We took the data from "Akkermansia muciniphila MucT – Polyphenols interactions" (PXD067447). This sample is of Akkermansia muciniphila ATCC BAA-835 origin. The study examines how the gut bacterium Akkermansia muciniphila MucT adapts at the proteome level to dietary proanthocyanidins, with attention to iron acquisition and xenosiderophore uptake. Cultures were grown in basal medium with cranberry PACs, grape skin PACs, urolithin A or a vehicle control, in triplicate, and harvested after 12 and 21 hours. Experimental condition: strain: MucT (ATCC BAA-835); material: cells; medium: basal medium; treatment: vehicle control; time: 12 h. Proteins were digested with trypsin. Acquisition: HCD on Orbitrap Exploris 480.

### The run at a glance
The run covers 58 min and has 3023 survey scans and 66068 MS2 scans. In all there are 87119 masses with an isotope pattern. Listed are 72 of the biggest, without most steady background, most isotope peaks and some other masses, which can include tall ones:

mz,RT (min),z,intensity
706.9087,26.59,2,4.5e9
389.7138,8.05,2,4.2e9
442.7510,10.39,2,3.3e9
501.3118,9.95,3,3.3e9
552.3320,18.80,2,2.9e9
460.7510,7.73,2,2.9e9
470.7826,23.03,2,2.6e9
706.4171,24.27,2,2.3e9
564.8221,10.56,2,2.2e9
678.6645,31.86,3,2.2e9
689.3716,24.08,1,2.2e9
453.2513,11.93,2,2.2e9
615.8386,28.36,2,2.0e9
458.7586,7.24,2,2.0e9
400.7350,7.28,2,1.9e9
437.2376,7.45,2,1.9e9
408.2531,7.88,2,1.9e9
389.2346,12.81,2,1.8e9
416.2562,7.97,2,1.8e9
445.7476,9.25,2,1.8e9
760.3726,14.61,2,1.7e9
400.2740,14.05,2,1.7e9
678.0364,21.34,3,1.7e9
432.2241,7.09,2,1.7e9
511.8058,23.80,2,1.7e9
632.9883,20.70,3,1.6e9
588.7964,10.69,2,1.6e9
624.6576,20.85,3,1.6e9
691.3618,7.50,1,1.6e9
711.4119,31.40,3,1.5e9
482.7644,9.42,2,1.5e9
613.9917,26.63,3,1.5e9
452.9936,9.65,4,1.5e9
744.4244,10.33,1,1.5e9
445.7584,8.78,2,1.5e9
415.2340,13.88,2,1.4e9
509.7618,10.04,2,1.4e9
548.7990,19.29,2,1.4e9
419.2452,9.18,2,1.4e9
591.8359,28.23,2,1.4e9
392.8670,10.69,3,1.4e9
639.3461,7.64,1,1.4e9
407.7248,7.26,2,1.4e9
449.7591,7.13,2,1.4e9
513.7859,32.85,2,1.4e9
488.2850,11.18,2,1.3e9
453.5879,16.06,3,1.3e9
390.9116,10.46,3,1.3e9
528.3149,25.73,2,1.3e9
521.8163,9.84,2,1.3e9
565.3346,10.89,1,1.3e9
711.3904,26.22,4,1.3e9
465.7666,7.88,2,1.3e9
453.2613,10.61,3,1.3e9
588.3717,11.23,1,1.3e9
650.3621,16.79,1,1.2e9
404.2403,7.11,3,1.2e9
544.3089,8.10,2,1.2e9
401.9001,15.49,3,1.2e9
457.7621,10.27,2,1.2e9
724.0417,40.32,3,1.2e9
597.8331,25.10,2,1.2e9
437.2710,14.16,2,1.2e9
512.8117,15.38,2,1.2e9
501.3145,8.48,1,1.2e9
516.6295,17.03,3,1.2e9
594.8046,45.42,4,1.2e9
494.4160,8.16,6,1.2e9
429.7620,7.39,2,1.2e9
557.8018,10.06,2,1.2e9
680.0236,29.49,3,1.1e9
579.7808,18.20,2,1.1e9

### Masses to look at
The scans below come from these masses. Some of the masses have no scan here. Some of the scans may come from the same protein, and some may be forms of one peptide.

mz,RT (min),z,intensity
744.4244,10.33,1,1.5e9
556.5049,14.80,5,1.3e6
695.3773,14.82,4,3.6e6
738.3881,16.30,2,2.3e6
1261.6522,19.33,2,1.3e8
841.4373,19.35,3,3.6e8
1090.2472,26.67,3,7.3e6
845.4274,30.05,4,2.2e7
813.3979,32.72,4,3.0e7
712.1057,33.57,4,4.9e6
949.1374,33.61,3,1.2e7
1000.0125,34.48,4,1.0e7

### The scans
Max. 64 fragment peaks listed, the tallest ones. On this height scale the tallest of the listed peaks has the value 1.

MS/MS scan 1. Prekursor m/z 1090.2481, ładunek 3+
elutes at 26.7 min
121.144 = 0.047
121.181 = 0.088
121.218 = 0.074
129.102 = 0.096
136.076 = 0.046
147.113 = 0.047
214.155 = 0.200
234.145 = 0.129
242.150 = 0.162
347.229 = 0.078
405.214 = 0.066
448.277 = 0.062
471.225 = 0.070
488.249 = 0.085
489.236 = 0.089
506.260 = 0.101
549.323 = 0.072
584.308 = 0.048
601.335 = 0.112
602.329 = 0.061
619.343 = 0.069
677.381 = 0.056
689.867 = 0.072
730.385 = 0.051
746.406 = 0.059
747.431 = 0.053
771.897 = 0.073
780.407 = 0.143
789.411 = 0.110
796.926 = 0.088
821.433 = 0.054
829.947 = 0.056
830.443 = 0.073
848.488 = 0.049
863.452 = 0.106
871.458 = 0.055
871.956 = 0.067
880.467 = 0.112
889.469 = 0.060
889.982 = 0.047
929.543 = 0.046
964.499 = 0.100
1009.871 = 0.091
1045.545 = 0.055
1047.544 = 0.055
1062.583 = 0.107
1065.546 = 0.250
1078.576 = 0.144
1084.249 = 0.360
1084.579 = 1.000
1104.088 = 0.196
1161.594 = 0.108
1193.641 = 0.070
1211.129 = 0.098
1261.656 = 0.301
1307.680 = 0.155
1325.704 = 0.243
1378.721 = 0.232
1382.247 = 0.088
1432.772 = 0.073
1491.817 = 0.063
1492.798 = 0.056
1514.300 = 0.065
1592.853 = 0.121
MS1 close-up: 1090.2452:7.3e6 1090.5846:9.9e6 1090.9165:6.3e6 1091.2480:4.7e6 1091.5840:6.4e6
Possible identities:
1. QIYTLKTVDNATQTVTIANKTTGEQTTLSK, probability 99%
From: Uncharacterized protein (Amuc_1099, B2UR40)
Annotated peaks: y1-H2O at 129.102, immonium Y at 136.076, y1 at 147.113, a2 at 214.155, y2 at 234.145, b2 at 242.150, y3 at 347.229, b3 at 405.214, y4 at 448.277, b4-H2O at 488.249, b4-NH3 at 489.236, b4 at 506.260, y5 at 549.323, b5-H2O at 601.335, b5 at 619.343, y6 at 677.381, y13 2+ at 689.867, b13-NH3 2+ at 730.385, y14 2+ at 746.406, b6 at 747.431, b14-H2O 2+ at 780.407, b14 2+ at 789.411, y15 2+ at 796.926, b15-H2O 2+ at 829.947, b15-NH3 2+ at 830.443, b7 at 848.488, y8 at 863.452, b16-H2O 2+ at 880.467, b16 2+ at 889.469, b8-H2O at 929.543, y9 at 964.499, y28 3+ at 1009.871, b9-NH3 at 1045.545, y10-H2O at 1047.544, b9 at 1062.583, y10 at 1065.546, precursor-H2O 3+ at 1084.249, precursor-NH3 3+ at 1084.579, y21 2+ at 1104.088, y22 2+ at 1161.594, y11 at 1193.641, y23 2+ at 1211.129, y24 2+ at 1261.656, y12 at 1307.680, y25 2+ at 1325.704, y13 at 1378.721, y26 2+ at 1382.247, y27 2+ at 1432.772, y14 at 1491.817, y28 2+ at 1514.300, y15 at 1592.853

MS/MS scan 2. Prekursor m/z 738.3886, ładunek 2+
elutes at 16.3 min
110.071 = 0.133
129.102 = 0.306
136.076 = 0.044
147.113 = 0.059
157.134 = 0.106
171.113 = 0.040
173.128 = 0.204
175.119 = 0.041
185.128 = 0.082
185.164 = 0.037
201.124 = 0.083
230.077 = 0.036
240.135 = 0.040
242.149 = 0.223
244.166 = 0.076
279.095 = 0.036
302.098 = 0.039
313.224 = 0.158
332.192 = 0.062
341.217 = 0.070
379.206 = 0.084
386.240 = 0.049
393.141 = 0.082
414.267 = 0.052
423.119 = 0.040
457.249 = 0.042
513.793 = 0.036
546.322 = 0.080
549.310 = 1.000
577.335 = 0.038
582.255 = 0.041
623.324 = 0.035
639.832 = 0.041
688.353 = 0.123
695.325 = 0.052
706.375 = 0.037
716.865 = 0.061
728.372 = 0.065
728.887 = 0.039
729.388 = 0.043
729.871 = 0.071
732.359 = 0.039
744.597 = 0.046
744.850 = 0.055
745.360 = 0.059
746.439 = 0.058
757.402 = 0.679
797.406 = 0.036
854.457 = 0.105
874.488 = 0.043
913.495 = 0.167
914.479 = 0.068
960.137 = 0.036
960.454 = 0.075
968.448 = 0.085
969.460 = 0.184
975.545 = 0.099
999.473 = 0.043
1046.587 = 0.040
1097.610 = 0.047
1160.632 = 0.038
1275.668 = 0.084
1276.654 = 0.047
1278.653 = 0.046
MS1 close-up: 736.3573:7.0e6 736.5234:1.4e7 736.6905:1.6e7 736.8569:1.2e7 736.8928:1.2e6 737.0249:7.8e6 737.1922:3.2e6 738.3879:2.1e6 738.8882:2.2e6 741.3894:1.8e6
Possible identities:
1. TVDNATQTVTIANK, probability 99%
From: Uncharacterized protein (Amuc_1099, B2UR40)
Annotated peaks: y1-H2O at 129.102, y1 at 147.113, a2 at 173.128, b2 at 201.124, y3 at 332.192, y5 at 546.322, precursor-H2O 2+ at 729.388, precursor-NH3 2+ at 729.871, y7 at 746.439, y8 at 874.488, y9 at 975.545, y10 at 1046.587, y11 at 1160.632, y12 at 1275.668

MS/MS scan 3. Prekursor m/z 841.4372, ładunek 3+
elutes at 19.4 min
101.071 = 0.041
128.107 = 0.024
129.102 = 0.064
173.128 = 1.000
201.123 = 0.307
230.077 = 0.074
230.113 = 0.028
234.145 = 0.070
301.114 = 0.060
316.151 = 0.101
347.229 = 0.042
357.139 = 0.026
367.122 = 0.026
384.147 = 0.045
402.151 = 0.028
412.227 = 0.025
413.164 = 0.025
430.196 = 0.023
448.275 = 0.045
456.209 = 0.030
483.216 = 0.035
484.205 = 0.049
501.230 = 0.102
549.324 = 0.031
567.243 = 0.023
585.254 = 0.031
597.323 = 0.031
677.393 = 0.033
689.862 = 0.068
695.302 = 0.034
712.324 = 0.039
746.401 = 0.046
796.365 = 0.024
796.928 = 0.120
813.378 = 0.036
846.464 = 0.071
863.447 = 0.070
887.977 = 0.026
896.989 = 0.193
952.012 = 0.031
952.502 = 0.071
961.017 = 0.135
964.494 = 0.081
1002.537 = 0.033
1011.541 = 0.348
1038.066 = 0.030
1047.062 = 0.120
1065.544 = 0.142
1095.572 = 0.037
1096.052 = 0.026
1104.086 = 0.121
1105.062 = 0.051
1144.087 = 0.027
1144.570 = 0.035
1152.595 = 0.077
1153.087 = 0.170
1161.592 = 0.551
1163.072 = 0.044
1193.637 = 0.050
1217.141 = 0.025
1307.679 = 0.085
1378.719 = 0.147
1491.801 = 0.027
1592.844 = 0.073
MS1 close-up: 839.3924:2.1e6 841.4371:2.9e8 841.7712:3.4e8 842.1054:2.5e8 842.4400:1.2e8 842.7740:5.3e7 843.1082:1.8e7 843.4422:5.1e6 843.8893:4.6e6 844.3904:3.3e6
Relative to scan 1, the neutral mass is about 746.43 Da lighter. Recurring here: scan 1's y13, y13 2+, y14, y14 2+, y15, y15 2+, y21 2+ and y22 2+. Moved by the same mass: scan 1's b9 to 316.151 (b3 here).
Possible identities:
1. TVDNATQTVTIANKTTGEQTTLSK, probability 99%
From: Uncharacterized protein (Amuc_1099, B2UR40)
Annotated peaks: immonium Q at 101.071, y1-H2O at 129.102, a2 at 173.128, b2 at 201.123, internal DN at 230.077, internal TQ at 230.113, y2 at 234.145, internal DNA at 301.114, b3 at 316.151, y3 at 347.229, b4-NH3 at 413.164, b4 at 430.196, y4 at 448.275, b5-H2O at 483.216, b5-NH3 at 484.205, b5 at 501.230, y5 at 549.324, b6-NH3 at 585.254, y11 2+ at 597.323, y13 2+ at 689.862, b7-H2O at 712.324, y14 2+ at 746.401, y15 2+ at 796.928, b8-H2O at 813.378, y16 2+ at 846.464, y8 at 863.447, y17-H2O 2+ at 887.977, y17 2+ at 896.989, y18-H2O 2+ at 952.012, y18-NH3 2+ at 952.502, y18 2+ at 961.017, y9 at 964.494, y19-H2O 2+ at 1002.537, y19 2+ at 1011.541, y20 2+ at 1047.062, y10 at 1065.544, y21-NH3 2+ at 1095.572, y21 2+ at 1104.086, y22-H2O 2+ at 1152.595, y22-NH3 2+ at 1153.087, y22 2+ at 1161.592, y11 at 1193.637, y12 at 1307.679, y13 at 1378.719, y14 at 1491.801, y15 at 1592.844

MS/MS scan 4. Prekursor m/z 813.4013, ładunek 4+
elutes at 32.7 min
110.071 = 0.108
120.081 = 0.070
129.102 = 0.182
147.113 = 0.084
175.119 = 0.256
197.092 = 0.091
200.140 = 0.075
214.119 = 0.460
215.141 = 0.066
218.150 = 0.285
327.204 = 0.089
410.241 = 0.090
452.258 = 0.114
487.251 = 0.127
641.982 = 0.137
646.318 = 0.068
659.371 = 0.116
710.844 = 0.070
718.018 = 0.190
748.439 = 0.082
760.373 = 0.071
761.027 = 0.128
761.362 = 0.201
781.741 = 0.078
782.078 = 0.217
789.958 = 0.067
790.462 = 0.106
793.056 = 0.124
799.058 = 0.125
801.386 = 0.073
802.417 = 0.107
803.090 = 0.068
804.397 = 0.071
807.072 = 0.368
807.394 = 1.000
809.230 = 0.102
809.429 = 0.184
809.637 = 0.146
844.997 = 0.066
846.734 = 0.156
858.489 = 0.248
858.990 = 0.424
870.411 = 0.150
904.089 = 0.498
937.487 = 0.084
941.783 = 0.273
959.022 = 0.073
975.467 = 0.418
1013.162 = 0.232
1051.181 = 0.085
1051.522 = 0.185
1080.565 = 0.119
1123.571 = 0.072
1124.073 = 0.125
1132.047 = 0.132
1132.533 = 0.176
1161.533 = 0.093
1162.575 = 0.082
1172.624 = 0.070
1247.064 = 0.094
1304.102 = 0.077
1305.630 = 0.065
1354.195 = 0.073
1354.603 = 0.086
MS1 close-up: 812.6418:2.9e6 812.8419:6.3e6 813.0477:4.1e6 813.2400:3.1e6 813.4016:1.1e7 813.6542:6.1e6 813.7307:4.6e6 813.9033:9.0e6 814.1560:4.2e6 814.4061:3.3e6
Possible identities:
1. VNLTITAGPERDTSFEVEEGSDFRIPGDAK, probability 99%
From: Uncharacterized protein (Amuc_1099, B2UR40)
Annotated peaks: immonium F at 120.081, y1-H2O at 129.102, y1 at 147.113, b2-NH3 at 197.092, y2-H2O at 200.140, b2 at 214.119, y2 at 218.150, b3 at 327.204, b4-H2O at 410.241, y8 2+ at 452.258, y5 at 487.251, y12 2+ at 646.318, y13 2+ at 710.844, y14 2+ at 760.373, y23 3+ at 846.734, y24 3+ at 870.411, y25 3+ at 904.089, y26 3+ at 941.783, y27 3+ at 975.467, y28 3+ at 1013.162, y29 3+ at 1051.181, y29 3+ M+1 at 1051.522, y11 at 1162.575

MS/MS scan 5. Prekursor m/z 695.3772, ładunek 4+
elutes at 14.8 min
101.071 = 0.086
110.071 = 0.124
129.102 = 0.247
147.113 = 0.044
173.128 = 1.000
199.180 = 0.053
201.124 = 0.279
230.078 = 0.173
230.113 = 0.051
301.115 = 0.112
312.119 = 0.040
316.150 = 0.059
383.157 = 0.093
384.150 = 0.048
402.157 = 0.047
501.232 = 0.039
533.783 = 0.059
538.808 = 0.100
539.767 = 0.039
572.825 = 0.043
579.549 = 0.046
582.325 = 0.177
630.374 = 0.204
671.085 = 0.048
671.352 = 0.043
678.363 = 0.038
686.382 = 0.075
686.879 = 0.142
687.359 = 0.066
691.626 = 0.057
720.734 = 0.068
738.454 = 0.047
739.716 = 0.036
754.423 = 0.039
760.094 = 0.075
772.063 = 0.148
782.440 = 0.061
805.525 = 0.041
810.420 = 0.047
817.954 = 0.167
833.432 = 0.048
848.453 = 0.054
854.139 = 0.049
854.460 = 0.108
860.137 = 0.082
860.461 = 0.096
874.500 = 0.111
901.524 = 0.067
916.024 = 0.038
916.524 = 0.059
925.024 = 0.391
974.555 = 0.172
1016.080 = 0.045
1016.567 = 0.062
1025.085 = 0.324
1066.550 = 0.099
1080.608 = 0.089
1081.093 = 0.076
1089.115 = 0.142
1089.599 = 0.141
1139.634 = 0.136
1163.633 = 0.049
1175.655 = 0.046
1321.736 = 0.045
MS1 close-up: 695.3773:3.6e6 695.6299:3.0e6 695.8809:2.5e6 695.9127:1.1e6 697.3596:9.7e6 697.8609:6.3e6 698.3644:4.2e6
Against scan 3, this peptide measures about 256.19 Da heavier. The peaks in common include scan 3's b2, b3 and b5. Shifted by that mass, divided by the ion's charge: scan 3's y5 to 805.525 (y7 here), y10 to 1321.736 (y12 here), y13 2+ to 817.954 (y15 2+ here), y14 2+ to 874.500 (y16 2+ here), y15 2+ to 925.024 (y17 2+ here).
Possible identities:
1. TVDNATQTVTIANKTTGEQTTLSKKK, probability 99%
From: Uncharacterized protein (Amuc_1099, B2UR40)
Annotated peaks: immonium Q at 101.071, y1-H2O at 129.102, y1 at 147.113, a2 at 173.128, b2 at 201.124, internal DN at 230.078, internal TQ at 230.113, internal DNA at 301.115, b3 at 316.150, b5 at 501.232, y21 3+ at 760.094, y14 2+ at 782.440, y7 at 805.525, y15 2+ at 817.954, y24 3+ at 860.137, y16 2+ at 874.500, y17-H2O 2+ at 916.024, y17-H2O 2+ M+1 at 916.524, y17 2+ at 925.024, y18 2+ at 974.555, y19-H2O 2+ at 1016.080, y19-NH3 2+ at 1016.567, y19 2+ at 1025.085, y20-NH3 2+ at 1080.608, y20 2+ at 1089.115, y21 2+ at 1139.634, y12 at 1321.736

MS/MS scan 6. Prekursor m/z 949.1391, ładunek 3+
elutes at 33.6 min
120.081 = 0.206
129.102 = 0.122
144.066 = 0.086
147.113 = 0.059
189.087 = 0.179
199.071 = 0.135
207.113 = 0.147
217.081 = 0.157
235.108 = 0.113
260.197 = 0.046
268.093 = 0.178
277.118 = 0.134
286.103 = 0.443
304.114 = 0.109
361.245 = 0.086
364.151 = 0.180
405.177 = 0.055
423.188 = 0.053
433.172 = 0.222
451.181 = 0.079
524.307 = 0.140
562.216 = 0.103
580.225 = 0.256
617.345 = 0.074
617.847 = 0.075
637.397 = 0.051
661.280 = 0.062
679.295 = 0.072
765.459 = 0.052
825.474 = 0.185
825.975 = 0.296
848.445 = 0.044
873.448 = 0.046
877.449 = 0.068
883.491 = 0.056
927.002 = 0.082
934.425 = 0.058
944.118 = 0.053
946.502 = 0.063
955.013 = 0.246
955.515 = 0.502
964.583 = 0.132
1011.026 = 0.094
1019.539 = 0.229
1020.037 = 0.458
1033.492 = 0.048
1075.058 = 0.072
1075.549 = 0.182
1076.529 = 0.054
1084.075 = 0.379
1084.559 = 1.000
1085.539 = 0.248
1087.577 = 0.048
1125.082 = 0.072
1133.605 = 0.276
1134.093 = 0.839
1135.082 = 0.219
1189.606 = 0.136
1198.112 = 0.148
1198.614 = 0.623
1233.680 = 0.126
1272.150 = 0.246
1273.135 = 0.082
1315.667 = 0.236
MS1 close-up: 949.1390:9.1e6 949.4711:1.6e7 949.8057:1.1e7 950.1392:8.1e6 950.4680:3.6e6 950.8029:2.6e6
Possible identities:
1. DTSFEVEEGSDFRIPGDAKQIYTLK, probability 99%
From: Uncharacterized protein (Amuc_1099, B2UR40)
Annotated peaks: immonium F at 120.081, y1-H2O at 129.102, y1 at 147.113, a2 at 189.087, b2-H2O at 199.071, internal SF-CO at 207.113, b2 at 217.081, internal SF at 235.108, y2 at 260.197, internal FE at 277.118, b3-H2O at 286.103, b3 at 304.114, y3 at 361.245, internal SFE at 364.151, a4 at 423.188, b4-H2O at 433.172, b4 at 451.181, y4 at 524.307, b5-H2O at 562.216, b5 at 580.225, y11 2+ at 617.345, y11 2+ M+1 at 617.847, y5 at 637.397, b6-H2O at 661.280, b6 at 679.295, y6 at 765.459, y14 2+ at 825.474, y14 2+ M+1 at 825.975, y17-NH3 2+ at 946.502, y17 2+ at 955.013, y17 2+ M+1 at 955.515, y8 at 964.583, y18-NH3 2+ at 1011.026, y18 2+ at 1019.539, y18 2+ M+1 at 1020.037, y19-H2O 2+ at 1075.058, y19-NH3 2+ at 1075.549, y20-NH3 2+ at 1125.082, y21-NH3 2+ at 1189.606, y21 2+ at 1198.112, y11 at 1233.680

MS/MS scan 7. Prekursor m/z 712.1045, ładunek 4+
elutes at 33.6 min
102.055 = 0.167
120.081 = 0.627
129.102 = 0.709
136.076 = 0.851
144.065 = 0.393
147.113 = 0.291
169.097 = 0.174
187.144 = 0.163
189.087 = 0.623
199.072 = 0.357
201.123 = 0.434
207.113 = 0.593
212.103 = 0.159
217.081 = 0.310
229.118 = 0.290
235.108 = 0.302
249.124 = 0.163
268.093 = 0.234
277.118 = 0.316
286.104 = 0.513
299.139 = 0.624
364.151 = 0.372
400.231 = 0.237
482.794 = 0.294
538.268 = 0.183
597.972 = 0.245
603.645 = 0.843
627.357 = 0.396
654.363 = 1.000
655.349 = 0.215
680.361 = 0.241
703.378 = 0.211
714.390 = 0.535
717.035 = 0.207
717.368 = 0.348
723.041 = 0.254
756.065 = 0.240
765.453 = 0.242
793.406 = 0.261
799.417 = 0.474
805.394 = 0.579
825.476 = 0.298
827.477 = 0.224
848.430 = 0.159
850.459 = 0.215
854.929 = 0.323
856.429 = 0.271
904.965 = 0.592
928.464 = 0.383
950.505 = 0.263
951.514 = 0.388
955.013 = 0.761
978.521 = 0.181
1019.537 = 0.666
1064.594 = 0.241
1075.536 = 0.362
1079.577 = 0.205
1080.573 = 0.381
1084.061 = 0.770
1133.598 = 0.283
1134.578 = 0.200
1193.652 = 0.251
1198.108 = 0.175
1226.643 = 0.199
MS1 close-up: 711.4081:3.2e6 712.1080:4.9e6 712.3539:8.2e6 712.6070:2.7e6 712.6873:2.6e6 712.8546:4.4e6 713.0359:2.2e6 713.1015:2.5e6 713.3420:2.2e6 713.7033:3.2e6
The same neutral mass as scan 6, at another charge and at about the same time. Recurring here: scan 6's b2, y1, y6, y14 2+, y17 2+, y18 2+ and y21 2+.
Possible identities:
1. DTSFEVEEGSDFRIPGDAKQIYTLK, probability 90%
From: Uncharacterized protein (Amuc_1099, B2UR40)
Annotated peaks: immonium E at 102.055, immonium F at 120.081, y1-H2O at 129.102, immonium Y at 136.076, y1 at 147.113, a2 at 189.087, b2-H2O at 199.072, b2 at 217.081, b3-H2O at 286.104, internal SFE at 364.151, y8 2+ at 482.794, y19 3+ at 723.041, y20 3+ at 756.065, y6 at 765.453, y14 2+ at 825.476, y17 2+ at 955.013, y18 2+ at 1019.537, y19-NH3 2+ at 1075.536, y19 2+ at 1084.061, y20 2+ at 1133.598, y21 2+ at 1198.108

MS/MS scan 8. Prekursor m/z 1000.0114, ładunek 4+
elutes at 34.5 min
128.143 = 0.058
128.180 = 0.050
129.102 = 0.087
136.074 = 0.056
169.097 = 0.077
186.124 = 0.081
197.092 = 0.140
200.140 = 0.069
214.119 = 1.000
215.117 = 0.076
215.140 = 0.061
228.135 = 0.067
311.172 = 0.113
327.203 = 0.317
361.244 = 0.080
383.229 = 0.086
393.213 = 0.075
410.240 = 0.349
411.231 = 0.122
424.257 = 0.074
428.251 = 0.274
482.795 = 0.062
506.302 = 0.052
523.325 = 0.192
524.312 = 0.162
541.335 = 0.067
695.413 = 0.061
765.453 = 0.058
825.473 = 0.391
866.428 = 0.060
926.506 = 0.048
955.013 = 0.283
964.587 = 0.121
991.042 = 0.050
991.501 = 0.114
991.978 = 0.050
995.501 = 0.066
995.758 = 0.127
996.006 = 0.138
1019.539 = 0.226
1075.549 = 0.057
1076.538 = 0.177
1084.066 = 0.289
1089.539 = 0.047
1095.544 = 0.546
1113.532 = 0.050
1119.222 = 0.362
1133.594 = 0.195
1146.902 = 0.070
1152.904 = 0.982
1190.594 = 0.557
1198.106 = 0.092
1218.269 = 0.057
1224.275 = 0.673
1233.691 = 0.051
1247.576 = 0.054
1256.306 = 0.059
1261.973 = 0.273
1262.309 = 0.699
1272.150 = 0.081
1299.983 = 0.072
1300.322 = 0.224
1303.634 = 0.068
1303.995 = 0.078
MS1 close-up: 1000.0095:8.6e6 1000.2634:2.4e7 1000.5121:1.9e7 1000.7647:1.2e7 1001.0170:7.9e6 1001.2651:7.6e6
Relative to scan 4, the neutral mass is about 746.44 Da heavier. Shared peaks include scan 4's b2 and b3. Shifted by that mass, divided by the ion's charge: scan 4's y2 to 964.587 (y8 here), y5 to 1233.691 (y11 here), y8 2+ to 825.473 (y14 2+ here), y12 2+ to 1019.539 (y18 2+ here), y13 2+ to 1084.066 (y19 2+ here).
Possible identities:
1. VNLTITAGPERDTSFEVEEGSDFRIPGDAKQIYTLK, probability 99%
From: Uncharacterized protein (Amuc_1099, B2UR40)
Annotated peaks: y1-H2O at 129.102, immonium Y at 136.074, a2 at 186.124, b2-NH3 at 197.092, internal AK at 200.140, b2 at 214.119, internal LT at 215.140, internal NL at 228.135, b3 at 327.203, y3 at 361.244, y6 2+ at 383.229, b4-H2O at 410.240, b4-NH3 at 411.231, b4 at 428.251, y8 2+ at 482.795, y4-H2O at 506.302, b5-H2O at 523.325, y4 at 524.312, b5 at 541.335, b7-H2O at 695.413, y6 at 765.453, y14 2+ at 825.473, b16 2+ at 866.428, y16 2+ at 926.506, y17 2+ at 955.013, y8 at 964.587, precursor-H2O 4+ at 995.501, precursor-NH3 4+ at 995.758, precursor-NH3 4+ M+1 at 996.006, y18 2+ at 1019.539, y19-NH3 2+ at 1075.549, y28 3+ at 1076.538, y19 2+ at 1084.066, y29 3+ at 1095.544, y30 3+ at 1119.222, y20 2+ at 1133.594, y31 3+ at 1152.904, y32 3+ at 1190.594, y21 2+ at 1198.106, y33 3+ at 1224.275, y11 at 1233.691, y34 3+ at 1261.973, y34 3+ M+1 at 1262.309, y35 3+ at 1299.983, y35 3+ M+1 at 1300.322

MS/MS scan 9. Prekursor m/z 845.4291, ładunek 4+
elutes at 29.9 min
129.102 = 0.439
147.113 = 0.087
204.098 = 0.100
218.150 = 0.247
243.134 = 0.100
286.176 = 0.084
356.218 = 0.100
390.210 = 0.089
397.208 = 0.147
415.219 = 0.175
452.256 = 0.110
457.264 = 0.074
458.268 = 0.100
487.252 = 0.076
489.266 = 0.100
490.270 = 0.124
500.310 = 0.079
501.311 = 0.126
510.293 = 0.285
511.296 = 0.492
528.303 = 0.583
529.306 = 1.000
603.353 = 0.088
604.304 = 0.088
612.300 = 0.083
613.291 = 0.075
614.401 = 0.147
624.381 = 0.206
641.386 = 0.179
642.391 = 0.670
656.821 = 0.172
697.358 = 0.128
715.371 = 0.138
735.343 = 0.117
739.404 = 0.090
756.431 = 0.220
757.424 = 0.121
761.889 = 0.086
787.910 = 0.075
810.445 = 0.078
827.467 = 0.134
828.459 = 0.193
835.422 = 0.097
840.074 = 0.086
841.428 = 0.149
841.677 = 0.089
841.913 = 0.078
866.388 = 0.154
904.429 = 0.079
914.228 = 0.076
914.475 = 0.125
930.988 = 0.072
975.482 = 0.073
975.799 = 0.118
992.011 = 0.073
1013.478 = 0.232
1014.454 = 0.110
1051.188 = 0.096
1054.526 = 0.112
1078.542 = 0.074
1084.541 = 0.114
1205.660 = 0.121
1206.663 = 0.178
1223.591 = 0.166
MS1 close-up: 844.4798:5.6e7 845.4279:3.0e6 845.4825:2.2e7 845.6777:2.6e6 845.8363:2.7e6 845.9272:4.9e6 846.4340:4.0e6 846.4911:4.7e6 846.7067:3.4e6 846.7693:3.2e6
Relative to scan 4, this peptide measures about 128.11 Da heavier. The peaks in common include scan 4's y1, y2, y5, y8 2+, y27 3+ and y29 3+.
Possible identities:
1. KVNLTITAGPERDTSFEVEEGSDFRIPGDAK, probability 60%
2. something else, probability 40%
From: Uncharacterized protein (Amuc_1099, B2UR40), if the peptide is right
Annotated peaks: y1-H2O at 129.102, y1 at 147.113, y2 at 218.150, y8 2+ at 452.256, y5 at 487.252, y7-NH3 at 739.404, y7 at 756.431, y27 3+ at 975.482, y29 3+ at 1051.188, b29 3+ at 1054.526

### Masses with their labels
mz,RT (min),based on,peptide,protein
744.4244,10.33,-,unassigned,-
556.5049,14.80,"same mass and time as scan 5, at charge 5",TVDNATQTVTIANKTTGEQTTLSKKK,Uncharacterized protein (B2UR40)
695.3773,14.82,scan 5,TVDNATQTVTIANKTTGEQTTLSKKK,Uncharacterized protein (B2UR40)
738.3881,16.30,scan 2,TVDNATQTVTIANK,Uncharacterized protein (B2UR40)
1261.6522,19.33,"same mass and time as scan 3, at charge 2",TVDNATQTVTIANKTTGEQTTLSK,Uncharacterized protein (B2UR40)
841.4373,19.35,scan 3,TVDNATQTVTIANKTTGEQTTLSK,Uncharacterized protein (B2UR40)
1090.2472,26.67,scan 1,QIYTLKTVDNATQTVTIANKTTGEQTTLSK,Uncharacterized protein (B2UR40)
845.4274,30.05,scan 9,KVNLTITAGPERDTSFEVEEGSDFRIPGDAK (uncertain),"Uncharacterized protein (B2UR40), if the peptide is right"
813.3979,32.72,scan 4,VNLTITAGPERDTSFEVEEGSDFRIPGDAK,Uncharacterized protein (B2UR40)
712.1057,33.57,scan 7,DTSFEVEEGSDFRIPGDAKQIYTLK,Uncharacterized protein (B2UR40)
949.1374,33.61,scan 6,DTSFEVEEGSDFRIPGDAKQIYTLK,Uncharacterized protein (B2UR40)
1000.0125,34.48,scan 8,VNLTITAGPERDTSFEVEEGSDFRIPGDAKQIYTLK,Uncharacterized protein (B2UR40)

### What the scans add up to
- Scans 1, 2, 3, 4, 5, 6, 7 and 8: 7 peptides of Uncharacterized protein (Amuc_1099, B2UR40). These scans cover residues 276-337 of its 337 residues. Scan 9 may belong here too.